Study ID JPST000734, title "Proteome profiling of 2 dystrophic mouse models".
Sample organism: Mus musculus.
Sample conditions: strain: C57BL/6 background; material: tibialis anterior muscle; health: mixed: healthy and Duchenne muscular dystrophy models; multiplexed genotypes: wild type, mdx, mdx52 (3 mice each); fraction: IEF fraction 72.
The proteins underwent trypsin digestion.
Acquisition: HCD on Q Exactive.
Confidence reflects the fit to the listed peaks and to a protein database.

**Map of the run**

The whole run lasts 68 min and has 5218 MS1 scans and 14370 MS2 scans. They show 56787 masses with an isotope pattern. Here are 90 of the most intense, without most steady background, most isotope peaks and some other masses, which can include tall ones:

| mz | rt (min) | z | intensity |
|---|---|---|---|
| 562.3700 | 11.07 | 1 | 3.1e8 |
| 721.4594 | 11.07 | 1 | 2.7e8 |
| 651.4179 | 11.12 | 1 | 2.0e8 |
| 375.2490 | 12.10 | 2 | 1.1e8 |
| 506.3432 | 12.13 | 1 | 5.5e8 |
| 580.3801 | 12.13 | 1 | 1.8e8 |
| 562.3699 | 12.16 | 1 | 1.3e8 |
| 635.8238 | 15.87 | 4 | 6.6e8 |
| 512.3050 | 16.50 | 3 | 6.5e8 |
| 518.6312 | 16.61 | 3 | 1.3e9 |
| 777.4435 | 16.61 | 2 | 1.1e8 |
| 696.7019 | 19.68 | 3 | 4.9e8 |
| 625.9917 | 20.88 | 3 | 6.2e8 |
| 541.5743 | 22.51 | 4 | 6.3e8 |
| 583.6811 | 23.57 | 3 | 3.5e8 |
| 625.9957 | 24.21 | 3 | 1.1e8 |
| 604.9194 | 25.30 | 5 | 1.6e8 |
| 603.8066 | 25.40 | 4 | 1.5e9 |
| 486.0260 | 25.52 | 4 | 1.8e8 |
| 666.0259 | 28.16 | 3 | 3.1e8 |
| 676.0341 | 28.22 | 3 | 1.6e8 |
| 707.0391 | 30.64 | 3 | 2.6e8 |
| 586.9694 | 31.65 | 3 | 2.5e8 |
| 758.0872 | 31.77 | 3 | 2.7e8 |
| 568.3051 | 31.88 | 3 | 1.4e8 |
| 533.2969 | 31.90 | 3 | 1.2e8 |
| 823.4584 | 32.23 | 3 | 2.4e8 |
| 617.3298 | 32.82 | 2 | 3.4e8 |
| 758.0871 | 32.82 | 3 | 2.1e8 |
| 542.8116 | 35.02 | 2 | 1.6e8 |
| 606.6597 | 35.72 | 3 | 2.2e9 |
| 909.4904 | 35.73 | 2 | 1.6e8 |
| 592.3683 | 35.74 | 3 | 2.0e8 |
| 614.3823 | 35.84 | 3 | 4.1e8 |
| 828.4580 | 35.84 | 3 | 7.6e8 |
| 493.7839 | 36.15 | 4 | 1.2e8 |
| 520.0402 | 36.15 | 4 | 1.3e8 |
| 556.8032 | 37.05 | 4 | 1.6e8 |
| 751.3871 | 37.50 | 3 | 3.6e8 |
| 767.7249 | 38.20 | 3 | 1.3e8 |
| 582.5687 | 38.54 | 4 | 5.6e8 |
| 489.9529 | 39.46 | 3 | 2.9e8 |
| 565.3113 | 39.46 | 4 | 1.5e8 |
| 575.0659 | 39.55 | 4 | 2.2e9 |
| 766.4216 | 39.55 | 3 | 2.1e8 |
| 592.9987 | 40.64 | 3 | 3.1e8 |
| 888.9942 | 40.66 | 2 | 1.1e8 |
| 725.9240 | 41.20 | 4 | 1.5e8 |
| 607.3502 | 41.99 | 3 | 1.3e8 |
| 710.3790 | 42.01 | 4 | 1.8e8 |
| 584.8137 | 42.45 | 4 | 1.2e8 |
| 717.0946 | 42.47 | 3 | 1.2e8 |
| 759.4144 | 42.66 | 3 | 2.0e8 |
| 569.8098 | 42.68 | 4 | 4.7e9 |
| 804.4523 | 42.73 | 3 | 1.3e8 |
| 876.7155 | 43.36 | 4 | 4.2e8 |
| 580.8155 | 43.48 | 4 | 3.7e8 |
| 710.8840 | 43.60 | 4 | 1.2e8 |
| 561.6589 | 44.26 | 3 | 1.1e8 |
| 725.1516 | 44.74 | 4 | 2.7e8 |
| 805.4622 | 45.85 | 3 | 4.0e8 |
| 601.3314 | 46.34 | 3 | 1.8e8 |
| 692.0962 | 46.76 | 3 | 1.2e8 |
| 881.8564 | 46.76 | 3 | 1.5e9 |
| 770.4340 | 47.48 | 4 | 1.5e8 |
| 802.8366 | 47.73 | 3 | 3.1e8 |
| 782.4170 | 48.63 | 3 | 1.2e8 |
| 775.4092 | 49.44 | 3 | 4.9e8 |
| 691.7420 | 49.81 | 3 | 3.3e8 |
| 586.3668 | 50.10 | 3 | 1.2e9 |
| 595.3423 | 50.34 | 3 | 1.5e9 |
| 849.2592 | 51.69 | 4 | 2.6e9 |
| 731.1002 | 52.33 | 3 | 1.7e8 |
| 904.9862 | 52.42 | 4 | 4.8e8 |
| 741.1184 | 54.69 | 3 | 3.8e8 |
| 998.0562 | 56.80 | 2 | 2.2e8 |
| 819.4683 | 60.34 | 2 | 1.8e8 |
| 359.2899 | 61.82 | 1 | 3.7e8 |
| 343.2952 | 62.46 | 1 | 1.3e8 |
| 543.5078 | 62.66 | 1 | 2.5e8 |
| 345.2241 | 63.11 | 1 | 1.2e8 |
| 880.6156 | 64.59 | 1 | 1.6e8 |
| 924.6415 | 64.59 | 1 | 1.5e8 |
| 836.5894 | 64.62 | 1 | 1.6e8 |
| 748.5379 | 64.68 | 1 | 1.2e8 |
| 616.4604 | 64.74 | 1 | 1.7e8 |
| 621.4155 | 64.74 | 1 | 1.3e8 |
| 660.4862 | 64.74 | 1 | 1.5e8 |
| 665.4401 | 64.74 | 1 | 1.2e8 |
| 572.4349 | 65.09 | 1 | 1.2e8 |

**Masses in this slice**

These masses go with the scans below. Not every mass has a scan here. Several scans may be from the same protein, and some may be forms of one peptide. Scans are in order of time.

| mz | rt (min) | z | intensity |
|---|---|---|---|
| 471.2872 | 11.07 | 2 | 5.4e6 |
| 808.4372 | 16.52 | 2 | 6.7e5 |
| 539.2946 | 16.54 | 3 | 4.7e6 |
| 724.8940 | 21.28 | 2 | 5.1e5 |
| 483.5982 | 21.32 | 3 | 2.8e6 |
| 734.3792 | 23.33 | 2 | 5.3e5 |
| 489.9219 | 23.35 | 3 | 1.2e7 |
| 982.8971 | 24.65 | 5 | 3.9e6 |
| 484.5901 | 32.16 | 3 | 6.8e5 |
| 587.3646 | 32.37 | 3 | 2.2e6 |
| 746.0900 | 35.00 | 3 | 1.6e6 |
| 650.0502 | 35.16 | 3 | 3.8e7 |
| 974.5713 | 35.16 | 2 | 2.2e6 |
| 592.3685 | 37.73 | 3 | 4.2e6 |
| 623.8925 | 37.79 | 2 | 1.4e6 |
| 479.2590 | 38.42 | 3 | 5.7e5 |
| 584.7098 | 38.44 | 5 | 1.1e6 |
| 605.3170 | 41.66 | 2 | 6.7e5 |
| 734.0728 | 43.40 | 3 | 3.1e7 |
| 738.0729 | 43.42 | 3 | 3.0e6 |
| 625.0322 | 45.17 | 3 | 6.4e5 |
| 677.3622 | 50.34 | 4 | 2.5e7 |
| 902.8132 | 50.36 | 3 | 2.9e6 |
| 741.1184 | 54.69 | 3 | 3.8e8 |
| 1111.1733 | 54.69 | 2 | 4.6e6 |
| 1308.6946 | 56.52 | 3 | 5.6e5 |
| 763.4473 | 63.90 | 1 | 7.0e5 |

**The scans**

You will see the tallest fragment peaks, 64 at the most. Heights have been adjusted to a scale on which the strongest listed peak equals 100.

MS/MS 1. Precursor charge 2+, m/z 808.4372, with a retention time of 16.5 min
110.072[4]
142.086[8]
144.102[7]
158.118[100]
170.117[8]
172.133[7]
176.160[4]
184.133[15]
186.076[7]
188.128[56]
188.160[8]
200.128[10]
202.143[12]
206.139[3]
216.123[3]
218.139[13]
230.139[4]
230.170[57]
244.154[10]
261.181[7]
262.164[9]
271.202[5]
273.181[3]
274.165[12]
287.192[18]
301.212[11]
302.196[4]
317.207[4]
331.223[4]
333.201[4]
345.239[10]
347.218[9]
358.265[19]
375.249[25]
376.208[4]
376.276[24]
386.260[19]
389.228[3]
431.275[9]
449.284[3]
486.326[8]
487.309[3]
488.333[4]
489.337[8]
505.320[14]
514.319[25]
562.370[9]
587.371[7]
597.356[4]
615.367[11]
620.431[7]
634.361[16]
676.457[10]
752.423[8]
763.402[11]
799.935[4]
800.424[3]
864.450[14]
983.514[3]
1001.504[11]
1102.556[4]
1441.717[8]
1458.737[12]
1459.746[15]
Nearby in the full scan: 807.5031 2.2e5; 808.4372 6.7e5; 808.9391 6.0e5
Annotated peaks: 376.28 is y1; 505.32 is y2; 634.36 is y3; 763.40 is y4; 864.45 is y5; 1001.50 is y6; 1102.56 is y7; 287.19 is b1; 386.26 is b2; 514.32 is b3; 615.37 is b4; 752.42 is b5; 487.31 is y2-H2O; 597.36 is b4-H2O; 358.27 is a2; 486.33 is a3; 587.37 is a4; 110.07 is imm. H; 230.17 is tag ion
Hits:
1. [+229.1629]-GVQTHTEEEK[+229.1629]	almost certain
Source protein: Follistatin-related protein 1 (Fstl1, Q62356)

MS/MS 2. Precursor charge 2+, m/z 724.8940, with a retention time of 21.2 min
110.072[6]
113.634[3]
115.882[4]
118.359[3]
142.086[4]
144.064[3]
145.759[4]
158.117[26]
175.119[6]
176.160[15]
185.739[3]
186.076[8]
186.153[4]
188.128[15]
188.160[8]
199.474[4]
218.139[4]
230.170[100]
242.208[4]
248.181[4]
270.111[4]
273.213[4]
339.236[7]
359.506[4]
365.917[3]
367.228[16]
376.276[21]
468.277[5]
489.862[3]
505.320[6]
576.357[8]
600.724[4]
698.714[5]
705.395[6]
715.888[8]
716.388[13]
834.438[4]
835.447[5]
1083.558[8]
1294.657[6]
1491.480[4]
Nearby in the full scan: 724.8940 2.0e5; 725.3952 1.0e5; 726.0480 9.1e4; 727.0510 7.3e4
Annotated peaks: 376.28 is y1; 505.32 is y2; 576.36 is y3; 705.40 is y4; 834.44 is y5; 367.23 is b1; 468.28 is b2; 339.24 is a1; 715.89 is precursor-H2O(2+); 716.39 is precursor-NH3(2+); 110.07 is imm. H; 230.17 is tag ion
Hits:
1. [+229.1629]-HTFEEAEK[+229.1629]	almost certain
Source protein: Serine/threonine-protein kinase mTOR (Mtor, Q9JLN9)

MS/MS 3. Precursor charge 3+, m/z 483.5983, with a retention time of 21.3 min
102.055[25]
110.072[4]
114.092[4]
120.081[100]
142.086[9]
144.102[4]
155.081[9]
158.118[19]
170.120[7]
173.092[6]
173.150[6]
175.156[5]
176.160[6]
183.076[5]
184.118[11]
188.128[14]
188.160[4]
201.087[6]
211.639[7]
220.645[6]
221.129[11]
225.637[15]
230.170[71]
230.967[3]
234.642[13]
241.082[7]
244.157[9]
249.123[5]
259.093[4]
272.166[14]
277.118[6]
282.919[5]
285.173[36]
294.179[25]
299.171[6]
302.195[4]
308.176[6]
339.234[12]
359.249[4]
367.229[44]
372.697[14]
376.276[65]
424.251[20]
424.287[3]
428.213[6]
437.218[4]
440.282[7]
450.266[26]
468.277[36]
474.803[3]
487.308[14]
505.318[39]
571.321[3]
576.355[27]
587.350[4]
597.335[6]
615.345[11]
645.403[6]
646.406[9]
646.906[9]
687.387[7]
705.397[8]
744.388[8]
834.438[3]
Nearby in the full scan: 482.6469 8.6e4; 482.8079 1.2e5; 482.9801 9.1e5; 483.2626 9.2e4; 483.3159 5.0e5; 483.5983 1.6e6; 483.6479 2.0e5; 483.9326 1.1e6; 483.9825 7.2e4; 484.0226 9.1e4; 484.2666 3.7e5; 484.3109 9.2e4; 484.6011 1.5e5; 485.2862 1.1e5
Same neutral mass as scan 2, in a different charge state and at about the same time. The peaks in common include that scan's b1, b2, y1, y2, y3, y4 and y5.
Annotated peaks: 376.28 is y1; 505.32 is y2; 576.36 is y3; 705.40 is y4; 834.44 is y5; 367.23 is b1; 184.12 is b1(2+); 468.28 is b2; 234.64 is b2(2+); 615.35 is b3; 308.18 is b3(2+); 744.39 is b4; 372.70 is b4(2+); 437.22 is b5(2+); 359.25 is y1-NH3; 487.31 is y2-H2O; 244.16 is y2-H2O(2+); 687.39 is y4-H2O; 450.27 is b2-H2O; 225.64 is b2-H2O(2+); 597.34 is b3-H2O; 299.17 is b3-H2O(2+); 428.21 is b5-H2O(2+); 339.23 is a1; 440.28 is a2; 587.35 is a3; 173.09 is internal-EA-CO; 183.08 is internal-EA-H2O; 201.09 is internal-EA; 221.13 is internal-TF-CO; 241.08 is internal-EE-H2O; 249.12 is internal-TF; 259.09 is internal-EE; 277.12 is internal-FE; 102.06 is imm. E; 110.07 is imm. H; 120.08 is imm. F; 230.17 is tag ion
Hits:
1. [+229.1629]-HTFEEAEK[+229.1629]	almost certain
Source protein: Serine/threonine-protein kinase mTOR (Mtor, Q9JLN9)

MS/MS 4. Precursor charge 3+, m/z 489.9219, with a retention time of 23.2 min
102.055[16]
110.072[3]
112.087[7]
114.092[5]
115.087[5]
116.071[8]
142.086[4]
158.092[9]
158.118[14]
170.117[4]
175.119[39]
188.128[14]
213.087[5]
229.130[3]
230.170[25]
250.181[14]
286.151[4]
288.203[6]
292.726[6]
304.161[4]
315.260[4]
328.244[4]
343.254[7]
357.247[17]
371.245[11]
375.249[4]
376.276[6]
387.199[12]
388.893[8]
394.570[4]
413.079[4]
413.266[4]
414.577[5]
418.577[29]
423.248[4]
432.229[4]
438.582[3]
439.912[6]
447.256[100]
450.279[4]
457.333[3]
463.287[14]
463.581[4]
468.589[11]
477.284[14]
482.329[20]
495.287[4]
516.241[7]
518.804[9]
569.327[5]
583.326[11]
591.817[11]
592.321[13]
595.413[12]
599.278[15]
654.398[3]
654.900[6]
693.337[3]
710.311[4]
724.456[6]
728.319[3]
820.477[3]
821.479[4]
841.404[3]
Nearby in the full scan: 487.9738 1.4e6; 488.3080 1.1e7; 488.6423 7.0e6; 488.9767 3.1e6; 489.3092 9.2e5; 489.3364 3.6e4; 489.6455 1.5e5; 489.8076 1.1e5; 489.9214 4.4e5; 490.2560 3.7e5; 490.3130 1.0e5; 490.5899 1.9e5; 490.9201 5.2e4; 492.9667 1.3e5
Annotated peaks: 175.12 is y1; 304.16 is y2; 343.25 is b1; 250.18 is b2(2+); 371.25 is b4(2+); 158.09 is y1-NH3; 286.15 is y2-H2O; 387.20 is y3-CH4SO; 516.24 is y4-CH4SO; 482.33 is b2-NH3; 595.41 is b3-NH3; 724.46 is b4-NH3; 315.26 is a1; 468.59 is precursor-CH4SO(3+); 102.06 is imm. E; 112.09 is imm. R-NH3; 230.17 is tag ion
Hits:
1. [+229.1629]-LRLEM[+15.9949]EM[+15.9949]ER	almost certain
Source protein: Unconventional myosin-XVIIIa (Myo18a, A0A4Y5WWJ7)

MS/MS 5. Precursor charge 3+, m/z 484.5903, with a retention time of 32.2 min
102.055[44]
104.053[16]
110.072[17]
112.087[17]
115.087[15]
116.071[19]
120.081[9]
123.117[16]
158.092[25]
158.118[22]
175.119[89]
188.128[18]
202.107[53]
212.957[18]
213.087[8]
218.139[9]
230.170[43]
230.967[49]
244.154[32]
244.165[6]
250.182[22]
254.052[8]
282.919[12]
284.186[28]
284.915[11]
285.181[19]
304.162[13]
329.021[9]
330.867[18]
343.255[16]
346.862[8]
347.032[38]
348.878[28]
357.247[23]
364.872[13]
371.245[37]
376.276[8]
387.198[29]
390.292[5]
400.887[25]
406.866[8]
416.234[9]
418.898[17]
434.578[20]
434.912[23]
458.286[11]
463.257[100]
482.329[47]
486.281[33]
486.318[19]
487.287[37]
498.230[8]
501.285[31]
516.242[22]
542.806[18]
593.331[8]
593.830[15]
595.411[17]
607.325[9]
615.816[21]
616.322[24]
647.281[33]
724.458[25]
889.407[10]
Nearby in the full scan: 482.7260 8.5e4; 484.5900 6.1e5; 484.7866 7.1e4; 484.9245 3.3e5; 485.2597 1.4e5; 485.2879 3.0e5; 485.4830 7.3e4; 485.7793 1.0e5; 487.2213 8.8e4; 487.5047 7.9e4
Against scan 4, the neutral mass is about 15.99 Da lighter. The peaks in common include scan 4's b1, b2(2+), b4(2+), y1 and y2.
Annotated peaks: 175.12 is y1; 304.16 is y2; 343.26 is b1; 250.18 is b2(2+); 371.25 is b4(2+); 501.29 is b6(2+); 158.09 is y1-NH3; 387.20 is y3-CH4SO; 516.24 is y4-CH4SO; 647.28 is y5-CH4SO; 889.41 is y7-CH4SO; 482.33 is b2-NH3; 595.41 is b3-NH3; 724.46 is b4-NH3; 463.26 is precursor-CH4SO(3+); 102.06 is imm. E; 104.05 is imm. M; 112.09 is imm. R-NH3; 230.17 is tag ion
Hits:
1. [+229.1629]-LRLEMEM[+15.9949]ER	highly likely
2. [+229.1629]-LRLEM[+15.9949]EMER	less likely
The site of the modification is ambiguous.
Source protein: Unconventional myosin-XVIIIa (Myo18a, A0A4Y5WWJ7)

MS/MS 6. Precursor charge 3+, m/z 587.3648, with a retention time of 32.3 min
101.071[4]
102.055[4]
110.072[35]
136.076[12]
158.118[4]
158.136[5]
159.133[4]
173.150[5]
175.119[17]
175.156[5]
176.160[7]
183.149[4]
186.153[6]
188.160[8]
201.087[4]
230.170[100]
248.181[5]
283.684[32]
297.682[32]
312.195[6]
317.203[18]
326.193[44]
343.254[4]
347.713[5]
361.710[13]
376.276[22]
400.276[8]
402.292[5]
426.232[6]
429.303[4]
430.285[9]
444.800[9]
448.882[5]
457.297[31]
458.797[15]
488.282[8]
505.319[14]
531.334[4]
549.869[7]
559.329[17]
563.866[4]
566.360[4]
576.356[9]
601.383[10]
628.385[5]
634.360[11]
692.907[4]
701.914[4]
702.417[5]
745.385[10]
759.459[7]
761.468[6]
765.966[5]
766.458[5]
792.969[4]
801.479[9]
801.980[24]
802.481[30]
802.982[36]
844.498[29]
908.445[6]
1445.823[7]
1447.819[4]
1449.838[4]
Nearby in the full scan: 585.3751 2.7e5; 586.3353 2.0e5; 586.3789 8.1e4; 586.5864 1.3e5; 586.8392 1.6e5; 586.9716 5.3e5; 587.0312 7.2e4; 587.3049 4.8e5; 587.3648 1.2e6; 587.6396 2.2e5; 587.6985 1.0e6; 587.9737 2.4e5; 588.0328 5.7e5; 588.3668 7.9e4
Annotated peaks: 376.28 is y1; 505.32 is y2; 634.36 is y3; 844.50 is y5; 601.38 is y6(2+); 317.20 is b1; 430.29 is b2; 559.33 is b3; 458.80 is b4(2+); 563.87 is b6(2+); 628.39 is b7(2+); 692.91 is b8(2+); 402.29 is a2; 531.33 is a3; 102.06 is imm. E; 230.17 is tag ion
Hits:
1. [+229.1629]-SIEK[+229.1629]PIEEK[+229.1629]	almost certain
Source protein: ESF1 homolog (Esf1, Q3V1V3)
Further peaks fit a co-eluting peptide: [+229.1629]-IGGHGAEYGAEALER, charge 3, m/z 586.97; its peaks: 175.12 is y1; 400.28 is b2; 457.30 is b3; 488.28 is y4; 745.39 is y7; 908.45 is y8

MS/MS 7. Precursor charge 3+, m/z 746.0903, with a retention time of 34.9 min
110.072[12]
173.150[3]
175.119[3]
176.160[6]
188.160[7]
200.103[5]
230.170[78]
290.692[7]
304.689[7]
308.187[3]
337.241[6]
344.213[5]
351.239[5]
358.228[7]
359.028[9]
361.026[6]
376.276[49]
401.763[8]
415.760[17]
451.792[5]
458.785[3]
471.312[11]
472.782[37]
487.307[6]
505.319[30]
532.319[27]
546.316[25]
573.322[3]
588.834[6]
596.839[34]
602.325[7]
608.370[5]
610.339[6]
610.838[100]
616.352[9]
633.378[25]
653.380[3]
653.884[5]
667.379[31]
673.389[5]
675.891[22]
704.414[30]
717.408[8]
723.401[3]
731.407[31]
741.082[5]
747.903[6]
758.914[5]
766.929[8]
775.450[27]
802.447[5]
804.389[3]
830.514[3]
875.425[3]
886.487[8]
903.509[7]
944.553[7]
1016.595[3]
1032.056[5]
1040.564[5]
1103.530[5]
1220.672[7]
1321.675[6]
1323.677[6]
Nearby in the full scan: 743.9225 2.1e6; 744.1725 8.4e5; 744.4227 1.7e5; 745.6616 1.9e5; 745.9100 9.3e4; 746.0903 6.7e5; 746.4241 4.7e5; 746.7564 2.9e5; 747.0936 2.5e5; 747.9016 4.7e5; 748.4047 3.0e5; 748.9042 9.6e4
Annotated peaks: 376.28 is y1; 505.32 is y2; 633.38 is y3; 704.41 is y4; 775.45 is y5; 903.51 is y6; 1016.60 is y7; 573.32 is y8(2+); 344.21 is b1; 351.24 is b2(2+); 830.51 is b3; 415.76 is b3(2+); 944.55 is b4; 472.78 is b4(2+); 546.32 is b5(2+); 1220.67 is b6; 610.84 is b6(2+); 667.38 is b7(2+); 731.41 is b8(2+); 766.93 is b9(2+); 802.45 is b10(2+); 487.31 is y2-H2O; 616.35 is y3-NH3; 308.19 is y3-H2O(2+); 886.49 is y6-NH3; 602.33 is b6-NH3(2+); 200.10 is internal-QA; 230.17 is tag ion
Hits:
1. [+229.1629]-NK[+229.1629]ENFELQAAQEK[+229.1629]	almost certain
Source protein: Ankyrin repeat domain-containing protein 17 (Ankrd17, Q99NH0)

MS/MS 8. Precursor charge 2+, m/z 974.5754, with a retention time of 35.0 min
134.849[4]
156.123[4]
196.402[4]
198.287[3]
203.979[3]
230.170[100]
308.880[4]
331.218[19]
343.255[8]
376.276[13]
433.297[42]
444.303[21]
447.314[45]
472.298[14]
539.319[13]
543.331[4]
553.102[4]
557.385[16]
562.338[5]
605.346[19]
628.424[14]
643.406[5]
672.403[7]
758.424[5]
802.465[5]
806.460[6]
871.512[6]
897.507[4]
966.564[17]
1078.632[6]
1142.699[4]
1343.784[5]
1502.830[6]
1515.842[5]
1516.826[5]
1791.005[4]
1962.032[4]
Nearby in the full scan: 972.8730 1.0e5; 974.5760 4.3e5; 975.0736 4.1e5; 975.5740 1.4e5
Annotated peaks: 376.28 is y1; 433.30 is y2; 605.35 is y4; 539.32 is y6(2+); 331.22 is b1; 444.30 is b2; 557.39 is b3; 628.42 is b4; 871.51 is b7; 1343.78 is b9; 672.40 is b9(2+); 1515.84 is b11; 758.42 is b11(2+); 230.17 is tag ion
Hits:
1. [+229.1629]-TLLAAGDK[+229.1629]DGDGK[+229.1629]	almost certain
Source protein: Parvalbumin alpha (Pvalb, P32848)

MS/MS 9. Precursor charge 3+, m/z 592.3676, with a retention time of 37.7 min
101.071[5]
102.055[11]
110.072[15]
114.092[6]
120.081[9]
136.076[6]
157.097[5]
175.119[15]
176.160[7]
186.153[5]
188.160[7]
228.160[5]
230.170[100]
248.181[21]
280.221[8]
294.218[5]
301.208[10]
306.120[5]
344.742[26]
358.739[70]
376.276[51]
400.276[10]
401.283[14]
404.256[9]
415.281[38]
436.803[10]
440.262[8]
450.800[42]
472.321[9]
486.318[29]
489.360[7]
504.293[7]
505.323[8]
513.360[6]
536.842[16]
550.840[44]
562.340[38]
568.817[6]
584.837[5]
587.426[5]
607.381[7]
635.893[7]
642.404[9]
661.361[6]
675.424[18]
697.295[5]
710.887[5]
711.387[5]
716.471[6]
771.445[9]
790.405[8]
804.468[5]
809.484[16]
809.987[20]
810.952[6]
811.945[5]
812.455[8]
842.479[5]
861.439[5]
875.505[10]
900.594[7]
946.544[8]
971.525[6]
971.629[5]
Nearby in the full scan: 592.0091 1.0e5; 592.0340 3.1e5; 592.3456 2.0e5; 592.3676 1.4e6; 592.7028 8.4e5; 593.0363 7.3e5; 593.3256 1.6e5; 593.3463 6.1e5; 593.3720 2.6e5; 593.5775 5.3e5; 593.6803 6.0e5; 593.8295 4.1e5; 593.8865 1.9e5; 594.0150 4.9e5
Annotated peaks: 376.28 is y1; 505.32 is y2; 562.34 is y3; 675.42 is y4; 804.47 is y5; 875.51 is y6; 946.54 is y7; 587.43 is b1; 294.22 is b1(2+); 716.47 is b2; 358.74 is b2(2+); 415.28 is b3(2+); 900.59 is b4; 450.80 is b4(2+); 971.63 is b5; 486.32 is b5(2+); 550.84 is b6(2+); 607.38 is b7(2+); 635.89 is b8(2+); 102.06 is imm. E; 230.17 is tag ion
Hits:
1. [+229.1629]-K[+229.1629]EIAAELGEK[+229.1629]	almost certain
Source protein: Nucleolar protein 9 (Nop9, Q8BMC4)

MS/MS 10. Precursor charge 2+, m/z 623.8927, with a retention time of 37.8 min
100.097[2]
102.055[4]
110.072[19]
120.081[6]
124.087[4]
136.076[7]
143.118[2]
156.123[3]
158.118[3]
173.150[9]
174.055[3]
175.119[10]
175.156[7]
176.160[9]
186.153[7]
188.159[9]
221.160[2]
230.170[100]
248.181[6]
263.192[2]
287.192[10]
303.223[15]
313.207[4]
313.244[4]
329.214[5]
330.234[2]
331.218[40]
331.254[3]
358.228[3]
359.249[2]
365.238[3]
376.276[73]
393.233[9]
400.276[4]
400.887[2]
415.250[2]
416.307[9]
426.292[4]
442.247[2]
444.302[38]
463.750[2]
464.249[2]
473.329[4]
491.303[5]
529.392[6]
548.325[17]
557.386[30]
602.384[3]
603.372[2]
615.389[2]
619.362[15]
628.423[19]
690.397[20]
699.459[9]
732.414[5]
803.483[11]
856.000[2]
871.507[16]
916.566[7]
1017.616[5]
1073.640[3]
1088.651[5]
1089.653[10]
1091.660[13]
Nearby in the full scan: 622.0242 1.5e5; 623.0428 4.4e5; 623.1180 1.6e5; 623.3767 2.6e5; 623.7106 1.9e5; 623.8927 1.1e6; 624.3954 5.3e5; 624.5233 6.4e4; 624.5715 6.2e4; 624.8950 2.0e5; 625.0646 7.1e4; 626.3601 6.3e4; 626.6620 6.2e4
Against scan 8, the neutral mass is about 701.37 Da lighter. Shared peaks include scan 8's b1, b2, b3, b4, b7 and y1.
Annotated peaks: 376.28 is y1; 491.30 is y2; 548.33 is y3; 619.36 is y4; 690.40 is y5; 803.48 is y6; 916.57 is y7; 331.22 is b1; 444.30 is b2; 557.39 is b3; 628.42 is b4; 699.46 is b5; 871.51 is b7; 359.25 is y1-NH3; 426.29 is b2-H2O; 303.22 is a1; 416.31 is a2; 529.39 is a3; 230.17 is tag ion
Hits:
1. [+229.1629]-TLLAAGDK[+229.1629]	almost certain
Source protein: Parvalbumin alpha (Pvalb, P32848)

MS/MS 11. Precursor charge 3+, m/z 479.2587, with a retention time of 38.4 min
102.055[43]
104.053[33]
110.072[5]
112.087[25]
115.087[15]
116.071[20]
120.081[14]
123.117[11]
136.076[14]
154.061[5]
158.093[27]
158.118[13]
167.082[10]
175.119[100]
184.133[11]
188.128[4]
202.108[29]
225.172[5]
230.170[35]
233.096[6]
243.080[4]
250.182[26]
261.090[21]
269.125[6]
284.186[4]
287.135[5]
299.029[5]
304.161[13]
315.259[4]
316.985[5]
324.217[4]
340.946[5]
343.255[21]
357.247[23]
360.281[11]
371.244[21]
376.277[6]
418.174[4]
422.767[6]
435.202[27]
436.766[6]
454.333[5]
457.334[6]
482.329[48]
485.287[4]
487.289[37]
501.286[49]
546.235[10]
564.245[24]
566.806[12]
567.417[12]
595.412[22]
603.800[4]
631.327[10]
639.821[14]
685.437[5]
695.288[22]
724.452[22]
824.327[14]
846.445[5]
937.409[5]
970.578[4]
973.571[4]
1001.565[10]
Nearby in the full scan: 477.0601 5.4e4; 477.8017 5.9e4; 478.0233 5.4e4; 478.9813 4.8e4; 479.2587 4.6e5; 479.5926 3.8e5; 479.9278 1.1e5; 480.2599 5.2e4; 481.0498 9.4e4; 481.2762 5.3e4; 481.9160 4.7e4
Relative to scan 5, this peptide measures about 15.99 Da lighter. Shared peaks include that scan's b1, b2(2+), b4(2+), b6(2+), y1 and y2.
Annotated peaks: 175.12 is y1; 304.16 is y2; 435.20 is y3; 564.25 is y4; 695.29 is y5; 824.33 is y6; 937.41 is y7; 343.26 is b1; 250.18 is b2(2+); 371.24 is b4(2+); 436.77 is b5(2+); 1001.57 is b6; 501.29 is b6(2+); 566.81 is b7(2+); 631.33 is b8(2+); 158.09 is y1-NH3; 287.14 is y2-NH3; 418.17 is y3-NH3; 546.24 is y4-H2O; 482.33 is b2-NH3; 595.41 is b3-NH3; 724.45 is b4-NH3; 315.26 is a1; 973.57 is a6; 233.10 is internal-EM-CO; 243.08 is internal-EM-H2O; 261.09 is internal-EM; 102.06 is imm. E; 104.05 is imm. M; 112.09 is imm. R-NH3; 230.17 is tag ion
Hits:
1. [+229.1629]-LRLEMEMER	almost certain
Source protein: Unconventional myosin-XVIIIa (Myo18a, A0A4Y5WWJ7)

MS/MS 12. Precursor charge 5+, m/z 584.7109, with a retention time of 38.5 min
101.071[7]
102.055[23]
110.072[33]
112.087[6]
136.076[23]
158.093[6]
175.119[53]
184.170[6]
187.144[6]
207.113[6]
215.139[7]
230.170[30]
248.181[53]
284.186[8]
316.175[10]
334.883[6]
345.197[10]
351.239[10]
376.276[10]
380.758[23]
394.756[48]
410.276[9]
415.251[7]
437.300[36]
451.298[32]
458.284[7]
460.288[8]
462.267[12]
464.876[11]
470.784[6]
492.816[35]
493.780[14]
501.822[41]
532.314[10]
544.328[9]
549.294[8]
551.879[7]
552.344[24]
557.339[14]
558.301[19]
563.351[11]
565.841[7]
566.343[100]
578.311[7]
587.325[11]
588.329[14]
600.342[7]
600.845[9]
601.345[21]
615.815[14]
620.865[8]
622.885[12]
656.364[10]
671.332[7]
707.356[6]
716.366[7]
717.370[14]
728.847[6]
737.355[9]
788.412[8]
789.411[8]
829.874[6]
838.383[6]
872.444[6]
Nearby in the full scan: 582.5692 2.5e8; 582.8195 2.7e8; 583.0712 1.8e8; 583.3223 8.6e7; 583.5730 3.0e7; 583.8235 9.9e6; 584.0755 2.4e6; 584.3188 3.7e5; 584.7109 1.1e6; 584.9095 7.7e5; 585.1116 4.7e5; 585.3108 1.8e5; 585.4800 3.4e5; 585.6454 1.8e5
Annotated peaks: 175.12 is y1; 316.18 is y4(2+); 493.78 is y7(2+); 558.30 is y8(2+); 615.82 is y9(2+); 737.36 is y11(2+); 838.38 is y13(2+); 351.24 is b2(2+); 394.76 is b3(2+); 451.30 is b4(2+); 501.82 is b5(2+); 566.34 is b6(2+); 622.89 is b7(2+); 158.09 is y1-NH3; 549.29 is y8-H2O(2+); 671.33 is y10-H2O(2+); 728.85 is y11-NH3(2+); 829.87 is y13-NH3(2+); 492.82 is b5-H2O(2+); 557.34 is b6-H2O(2+); 187.14 is internal-IT-CO; 215.14 is internal-IT; 102.06 is imm. E; 110.07 is imm. H; 112.09 is imm. R-NH3; 136.08 is imm. Y; 230.17 is tag ion
Hits:
1. [+229.1629]-K[+229.1629]NSITEISDNEDELLEYHRR	almost certain
Source protein: Pleckstrin homology-like domain family B member 1 (Phldb1, Q6PDH0)

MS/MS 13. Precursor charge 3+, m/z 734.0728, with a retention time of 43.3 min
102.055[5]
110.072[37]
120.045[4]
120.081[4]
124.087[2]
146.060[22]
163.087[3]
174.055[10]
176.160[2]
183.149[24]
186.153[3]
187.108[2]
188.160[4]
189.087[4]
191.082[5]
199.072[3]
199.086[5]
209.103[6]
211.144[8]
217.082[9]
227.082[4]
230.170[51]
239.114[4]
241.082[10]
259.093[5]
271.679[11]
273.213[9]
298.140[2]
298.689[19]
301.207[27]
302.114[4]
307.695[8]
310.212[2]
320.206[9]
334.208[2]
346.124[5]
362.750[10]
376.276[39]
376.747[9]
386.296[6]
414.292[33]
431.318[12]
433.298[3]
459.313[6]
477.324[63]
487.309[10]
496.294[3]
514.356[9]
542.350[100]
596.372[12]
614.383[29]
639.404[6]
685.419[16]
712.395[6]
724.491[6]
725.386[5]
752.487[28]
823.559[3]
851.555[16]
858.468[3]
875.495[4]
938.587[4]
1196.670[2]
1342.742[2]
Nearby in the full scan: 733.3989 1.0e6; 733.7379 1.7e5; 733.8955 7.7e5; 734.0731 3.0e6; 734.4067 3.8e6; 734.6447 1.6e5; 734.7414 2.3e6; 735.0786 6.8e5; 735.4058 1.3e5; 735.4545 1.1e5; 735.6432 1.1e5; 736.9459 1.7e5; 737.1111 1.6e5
Annotated peaks: 376.28 is y1; 477.32 is y2; 614.38 is y3; 307.70 is y3(2+); 685.42 is y4; 875.50 is y5; 301.21 is b1; 414.29 is b2; 542.35 is b3; 639.40 is b4; 752.49 is b5; 851.56 is b6; 938.59 is b7; 1196.67 is b9; 459.31 is y2-H2O; 596.37 is y3-H2O; 298.69 is y3-H2O(2+); 334.21 is y4-H2O(2+); 858.47 is y5-NH3; 273.21 is a1; 386.30 is a2; 514.36 is a3; 724.49 is a5; 823.56 is a6; 183.15 is internal-PI-CO; 187.11 is internal-VS; 189.09 is internal-SE-CO; 199.07 is internal-SE-H2O; 209.10 is internal-AH; 211.14 is internal-PI; 217.08 is internal-SE; 239.11 is internal-HT; 241.08 is internal-EE-H2O; 259.09 is internal-EE; 310.21 is internal-PIV; 346.12 is internal-SEE; 102.06 is imm. E; 110.07 is imm. H; 230.17 is tag ion
Hits:
1. [+229.1629]-ALQPIVSEEEW[+3.9949]AHTK[+229.1629]	highly likely
Source protein: Carnitine O-acetyltransferase (Crat, P47934)

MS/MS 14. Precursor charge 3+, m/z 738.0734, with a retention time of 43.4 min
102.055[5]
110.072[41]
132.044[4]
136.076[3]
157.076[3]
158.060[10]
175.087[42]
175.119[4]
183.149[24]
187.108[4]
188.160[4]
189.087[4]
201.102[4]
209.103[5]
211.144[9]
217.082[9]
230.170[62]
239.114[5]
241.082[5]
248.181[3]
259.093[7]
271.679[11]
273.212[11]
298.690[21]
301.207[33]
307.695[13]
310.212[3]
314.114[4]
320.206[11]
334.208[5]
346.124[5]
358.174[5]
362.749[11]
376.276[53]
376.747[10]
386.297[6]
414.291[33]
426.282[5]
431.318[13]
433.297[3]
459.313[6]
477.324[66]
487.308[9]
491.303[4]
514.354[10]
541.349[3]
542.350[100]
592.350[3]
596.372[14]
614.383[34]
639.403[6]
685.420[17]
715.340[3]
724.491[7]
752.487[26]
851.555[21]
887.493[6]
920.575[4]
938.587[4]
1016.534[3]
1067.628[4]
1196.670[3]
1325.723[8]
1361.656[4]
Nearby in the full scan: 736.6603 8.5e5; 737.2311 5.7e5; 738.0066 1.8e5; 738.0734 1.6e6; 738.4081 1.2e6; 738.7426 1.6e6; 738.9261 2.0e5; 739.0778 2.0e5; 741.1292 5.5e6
Compared with scan 13, this peptide measures about 12.00 Da heavier. The peaks in common include that scan's b6, b7, b9, y1, y2, y3, y3(2+) and y4. Shifted by that mass: that scan's y5 to 887.49.
Annotated peaks: 376.28 is y1; 477.32 is y2; 614.38 is y3; 307.70 is y3(2+); 685.42 is y4; 887.49 is y5; 1016.53 is y6; 1361.66 is y9; 301.21 is b1; 414.29 is b2; 542.35 is b3; 639.40 is b4; 752.49 is b5; 851.56 is b6; 938.59 is b7; 1067.63 is b8; 1196.67 is b9; 1325.72 is b10; 459.31 is y2-H2O; 596.37 is y3-H2O; 298.69 is y3-H2O(2+); 334.21 is y4-H2O(2+); 920.58 is b7-H2O; 273.21 is a1; 386.30 is a2; 514.35 is a3; 724.49 is a5; 183.15 is internal-PI-CO; 187.11 is internal-VS; 189.09 is internal-SE-CO; 209.10 is internal-AH; 211.14 is internal-PI; 217.08 is internal-SE; 239.11 is internal-HT; 241.08 is internal-EE-H2O; 259.09 is internal-EE; 310.21 is internal-PIV; 346.12 is internal-SEE; 102.06 is imm. E; 110.07 is imm. H; 230.17 is tag ion
Hits:
1. [+229.1629]-ALQPIVSEEEW[+15.9949]AHTK[+229.1629]	highly likely
Source protein: Carnitine O-acetyltransferase (Crat, P47934)

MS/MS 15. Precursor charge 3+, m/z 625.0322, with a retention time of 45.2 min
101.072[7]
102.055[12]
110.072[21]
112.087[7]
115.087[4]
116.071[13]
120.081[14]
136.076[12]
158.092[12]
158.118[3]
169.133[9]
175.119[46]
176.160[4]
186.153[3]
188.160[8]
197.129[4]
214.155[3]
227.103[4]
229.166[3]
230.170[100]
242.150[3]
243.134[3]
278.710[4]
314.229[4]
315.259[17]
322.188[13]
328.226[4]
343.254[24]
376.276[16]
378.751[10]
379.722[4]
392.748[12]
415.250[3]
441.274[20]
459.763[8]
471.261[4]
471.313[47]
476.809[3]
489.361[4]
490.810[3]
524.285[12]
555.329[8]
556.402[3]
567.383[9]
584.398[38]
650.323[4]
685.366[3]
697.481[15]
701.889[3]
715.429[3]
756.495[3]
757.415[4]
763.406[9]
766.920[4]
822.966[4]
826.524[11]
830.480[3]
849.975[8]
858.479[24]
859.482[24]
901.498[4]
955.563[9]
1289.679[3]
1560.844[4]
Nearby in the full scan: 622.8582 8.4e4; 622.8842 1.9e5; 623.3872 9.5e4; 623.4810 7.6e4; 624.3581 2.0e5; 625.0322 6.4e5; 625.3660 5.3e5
Annotated peaks: 175.12 is y1; 459.76 is y5(2+); 524.29 is y6(2+); 1289.68 is y8; 701.89 is y9(2+); 343.25 is b1; 471.31 is b2; 584.40 is b3; 697.48 is b4; 826.52 is b5; 955.56 is b6; 158.09 is y1-NH3; 379.72 is y4-NH3(2+); 901.50 is y5-NH3; 315.26 is a1; 556.40 is a3; 101.07 is imm. Q; 102.06 is imm. E; 112.09 is imm. R-NH3; 230.17 is tag ion
Hits:
1. [+229.1629]-LQLLEEE[+14.0157]NK[+229.1629]ER	about even
2. [+229.1629]-LQLLEEENK[+229.1629]E[+14.0157]R	about even
The site of the modification is ambiguous.
Source protein: Mitochondrial fission factor (Mff, Q6PCP5)

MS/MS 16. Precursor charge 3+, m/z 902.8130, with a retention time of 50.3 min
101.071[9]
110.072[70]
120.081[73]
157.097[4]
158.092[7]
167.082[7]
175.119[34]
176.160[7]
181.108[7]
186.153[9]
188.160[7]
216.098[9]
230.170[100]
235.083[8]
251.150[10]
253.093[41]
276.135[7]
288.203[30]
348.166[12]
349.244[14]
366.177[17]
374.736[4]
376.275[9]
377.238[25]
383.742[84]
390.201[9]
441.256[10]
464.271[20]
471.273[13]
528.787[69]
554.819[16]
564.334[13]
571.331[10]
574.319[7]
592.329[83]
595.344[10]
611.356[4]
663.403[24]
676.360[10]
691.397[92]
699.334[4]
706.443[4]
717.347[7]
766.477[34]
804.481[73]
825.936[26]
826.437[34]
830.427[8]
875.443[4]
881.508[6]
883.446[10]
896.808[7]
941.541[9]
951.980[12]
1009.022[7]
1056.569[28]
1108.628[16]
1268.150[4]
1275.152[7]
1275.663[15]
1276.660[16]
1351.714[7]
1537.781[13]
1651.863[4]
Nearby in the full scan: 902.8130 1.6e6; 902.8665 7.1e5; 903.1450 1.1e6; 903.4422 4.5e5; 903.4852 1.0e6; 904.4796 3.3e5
Annotated peaks: 175.12 is y1; 766.48 is y4; 383.74 is y4(2+); 881.51 is y5; 441.26 is y5(2+); 1108.63 is y8; 554.82 is y8(2+); 1351.71 is y10; 676.36 is y10(2+); 1537.78 is y12; 825.94 is y13(2+); 883.45 is y14(2+); 951.98 is y15(2+); 377.24 is b1; 464.27 is b2; 592.33 is b3; 691.40 is b4; 804.48 is b5; 941.54 is b6; 471.27 is b6(2+); 1056.57 is b7; 528.79 is b7(2+); 158.09 is y1-NH3; 374.74 is y4-H2O(2+); 574.32 is b3-H2O; 349.24 is a1; 564.33 is a3; 663.40 is a4; 896.81 is precursor-H2O(3+); 216.10 is internal-SQ; 251.15 is internal-LH; 253.09 is internal-HD; 366.18 is internal-LHD; 101.07 is imm. Q; 110.07 is imm. H; 120.08 is imm. F; 230.17 is tag ion; 826.44 is y13(2+) iso1
Hits:
1. [+229.1629]-FSQVLHDIGENEGGIDK[+229.1629]FSR	almost certain
Source protein: 1,4-alpha-glucan-branching enzyme (Gbe1, Q9D6Y9)

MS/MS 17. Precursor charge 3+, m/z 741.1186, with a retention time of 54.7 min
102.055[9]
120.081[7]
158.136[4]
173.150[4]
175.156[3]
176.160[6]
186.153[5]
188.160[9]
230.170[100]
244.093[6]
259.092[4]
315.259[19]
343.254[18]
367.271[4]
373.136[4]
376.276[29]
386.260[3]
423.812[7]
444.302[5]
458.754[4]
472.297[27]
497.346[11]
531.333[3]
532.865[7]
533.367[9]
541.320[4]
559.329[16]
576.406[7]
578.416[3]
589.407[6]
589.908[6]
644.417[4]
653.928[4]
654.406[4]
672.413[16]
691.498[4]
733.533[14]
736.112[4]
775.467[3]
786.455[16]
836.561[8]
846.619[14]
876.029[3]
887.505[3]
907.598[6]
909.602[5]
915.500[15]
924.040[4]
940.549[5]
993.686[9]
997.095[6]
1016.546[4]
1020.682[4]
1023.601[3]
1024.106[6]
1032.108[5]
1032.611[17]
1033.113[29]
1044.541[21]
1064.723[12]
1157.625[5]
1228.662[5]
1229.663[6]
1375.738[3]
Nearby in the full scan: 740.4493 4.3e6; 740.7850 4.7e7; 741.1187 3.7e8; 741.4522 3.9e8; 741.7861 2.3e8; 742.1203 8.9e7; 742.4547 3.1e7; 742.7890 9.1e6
Annotated peaks: 376.28 is y1; 733.53 is y2; 367.27 is y2(2+); 846.62 is y3; 423.81 is y3(2+); 993.69 is y4; 497.35 is y4(2+); 1064.72 is y5; 532.87 is y5(2+); 589.41 is y6(2+); 653.93 is y7(2+); 775.47 is y9(2+); 343.25 is b1; 472.30 is b2; 559.33 is b3; 672.41 is b4; 786.46 is b5; 915.50 is b6; 1044.54 is b7; 1157.63 is b8; 1228.66 is b9; 1375.74 is b10; 541.32 is b3-H2O; 654.41 is b4-H2O; 315.26 is a1; 444.30 is a2; 531.33 is a3; 644.42 is a4; 887.51 is a6; 1016.55 is a7; 244.09 is internal-NE; 259.09 is internal-EE; 373.14 is internal-NEE; 102.06 is imm. E; 120.08 is imm. F; 230.17 is tag ion; 533.37 is y5(2+) iso1; 589.91 is y6(2+) iso1; 1229.66 is b9 iso1
Hits:
1. [+229.1629]-IESLNEEIAFLK[+229.1629]K[+229.1629]	almost certain
Source protein: Desmin (Des, P31001)

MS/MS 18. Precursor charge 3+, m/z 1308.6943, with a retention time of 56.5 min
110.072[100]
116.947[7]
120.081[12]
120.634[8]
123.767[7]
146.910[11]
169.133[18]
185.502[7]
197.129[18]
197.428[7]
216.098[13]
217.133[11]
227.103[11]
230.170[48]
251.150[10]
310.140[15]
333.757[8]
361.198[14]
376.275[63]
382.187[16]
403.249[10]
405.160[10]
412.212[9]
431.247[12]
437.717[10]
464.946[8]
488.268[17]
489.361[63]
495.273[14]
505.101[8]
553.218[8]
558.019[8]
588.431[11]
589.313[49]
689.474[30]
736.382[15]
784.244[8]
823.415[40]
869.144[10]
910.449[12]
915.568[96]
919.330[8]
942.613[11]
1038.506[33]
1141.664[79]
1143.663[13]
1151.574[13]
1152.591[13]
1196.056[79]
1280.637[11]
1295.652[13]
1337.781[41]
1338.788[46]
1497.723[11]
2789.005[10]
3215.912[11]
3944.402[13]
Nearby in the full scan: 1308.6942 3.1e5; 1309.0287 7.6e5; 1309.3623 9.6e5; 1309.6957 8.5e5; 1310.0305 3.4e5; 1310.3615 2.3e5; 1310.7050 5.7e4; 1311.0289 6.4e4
Annotated peaks: 376.28 is y1; 489.36 is y2; 588.43 is y3; 689.47 is y4; 915.57 is y6; 1141.66 is y8; 1337.78 is y10; 431.25 is b2; 488.27 is b3; 589.31 is b4; 736.38 is b5; 823.42 is b6; 910.45 is b7; 1038.51 is b8; 1151.57 is b9; 1280.64 is b10; 403.25 is a2; 169.13 is internal-PV-CO; 197.13 is internal-PV; 216.10 is internal-SQ; 227.10 is internal-PE; 251.15 is internal-HL; 382.19 is internal-PFH; 405.16 is internal-C[+57.0215]PF; 495.27 is internal-PFHL; 110.07 is imm. H; 120.08 is imm. F; 230.17 is tag ion; 1338.79 is y10 iso1
Hits:
1. [+229.1629]-NSGTFSSQIENTPVLC[+57.0215]PFHLQPVPEPETVLK[+229.1629]	almost certain
Source protein: Iron-responsive element-binding protein 2 (Ireb2, Q811J3)

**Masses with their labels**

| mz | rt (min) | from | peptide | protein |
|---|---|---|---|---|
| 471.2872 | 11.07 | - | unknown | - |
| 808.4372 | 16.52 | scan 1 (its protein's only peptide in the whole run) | [+229.1629]-GVQTHTEEEK[+229.1629] | Fstl1 (rests on one peptide) |
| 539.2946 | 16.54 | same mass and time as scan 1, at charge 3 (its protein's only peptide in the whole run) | [+229.1629]-GVQTHTEEEK[+229.1629] | Fstl1 (rests on one peptide) |
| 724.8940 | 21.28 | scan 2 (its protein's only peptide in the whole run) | [+229.1629]-HTFEEAEK[+229.1629] | Mtor (rests on one peptide) |
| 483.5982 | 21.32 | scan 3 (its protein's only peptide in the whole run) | [+229.1629]-HTFEEAEK[+229.1629] | Mtor (rests on one peptide) |
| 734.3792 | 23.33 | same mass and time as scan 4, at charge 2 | [+229.1629]-LRLEM[+15.9949]EM[+15.9949]ER | Myo18a |
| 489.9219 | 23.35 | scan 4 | [+229.1629]-LRLEM[+15.9949]EM[+15.9949]ER | Myo18a |
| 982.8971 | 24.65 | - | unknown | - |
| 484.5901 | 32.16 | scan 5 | [+229.1629]-LRLEMEM[+15.9949]ER (site uncertain) | Myo18a |
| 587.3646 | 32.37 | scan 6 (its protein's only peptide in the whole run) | [+229.1629]-SIEK[+229.1629]PIEEK[+229.1629] | Esf1 (rests on one peptide) |
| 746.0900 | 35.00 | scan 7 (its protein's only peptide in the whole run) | [+229.1629]-NK[+229.1629]ENFELQAAQEK[+229.1629] | Ankrd17 (rests on one peptide) |
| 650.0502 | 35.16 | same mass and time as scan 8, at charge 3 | [+229.1629]-TLLAAGDK[+229.1629]DGDGK[+229.1629] | Pvalb |
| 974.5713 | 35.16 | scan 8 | [+229.1629]-TLLAAGDK[+229.1629]DGDGK[+229.1629] | Pvalb |
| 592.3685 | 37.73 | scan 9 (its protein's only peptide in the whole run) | [+229.1629]-K[+229.1629]EIAAELGEK[+229.1629] | Nop9 (rests on one peptide) |
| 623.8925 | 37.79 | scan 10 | [+229.1629]-TLLAAGDK[+229.1629] | Pvalb |
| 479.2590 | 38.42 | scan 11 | [+229.1629]-LRLEMEMER | Myo18a |
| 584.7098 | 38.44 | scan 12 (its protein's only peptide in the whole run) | [+229.1629]-K[+229.1629]NSITEISDNEDELLEYHRR | Phldb1 (rests on one peptide) |
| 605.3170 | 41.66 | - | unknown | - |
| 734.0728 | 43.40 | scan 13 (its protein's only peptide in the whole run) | [+229.1629]-ALQPIVSEEEW[+3.9949]AHTK[+229.1629] | Crat (rests on one peptide) |
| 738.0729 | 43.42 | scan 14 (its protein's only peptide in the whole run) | [+229.1629]-ALQPIVSEEEW[+15.9949]AHTK[+229.1629] | Crat (rests on one peptide) |
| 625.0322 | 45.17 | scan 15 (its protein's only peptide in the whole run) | [+229.1629]-LQLLEEE[+14.0157]NK[+229.1629]ER (site uncertain) | Mff (rests on one peptide) |
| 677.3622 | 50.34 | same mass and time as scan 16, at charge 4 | [+229.1629]-FSQVLHDIGENEGGIDK[+229.1629]FSR | Gbe1 |
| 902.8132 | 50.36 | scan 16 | [+229.1629]-FSQVLHDIGENEGGIDK[+229.1629]FSR | Gbe1 |
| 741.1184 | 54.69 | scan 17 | [+229.1629]-IESLNEEIAFLK[+229.1629]K[+229.1629] | Des |
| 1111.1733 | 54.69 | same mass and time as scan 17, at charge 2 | [+229.1629]-IESLNEEIAFLK[+229.1629]K[+229.1629] | Des |
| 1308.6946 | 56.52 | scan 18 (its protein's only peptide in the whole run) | [+229.1629]-NSGTFSSQIENTPVLC[+57.0215]PFHLQPVPEPETVLK[+229.1629] | Ireb2 (rests on one peptide) |
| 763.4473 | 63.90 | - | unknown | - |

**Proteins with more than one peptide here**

- Scans 8 and 10: 2 peptides of Parvalbumin alpha (Pvalb, P32848). These scans cover residues 85-97 of its 110 residues.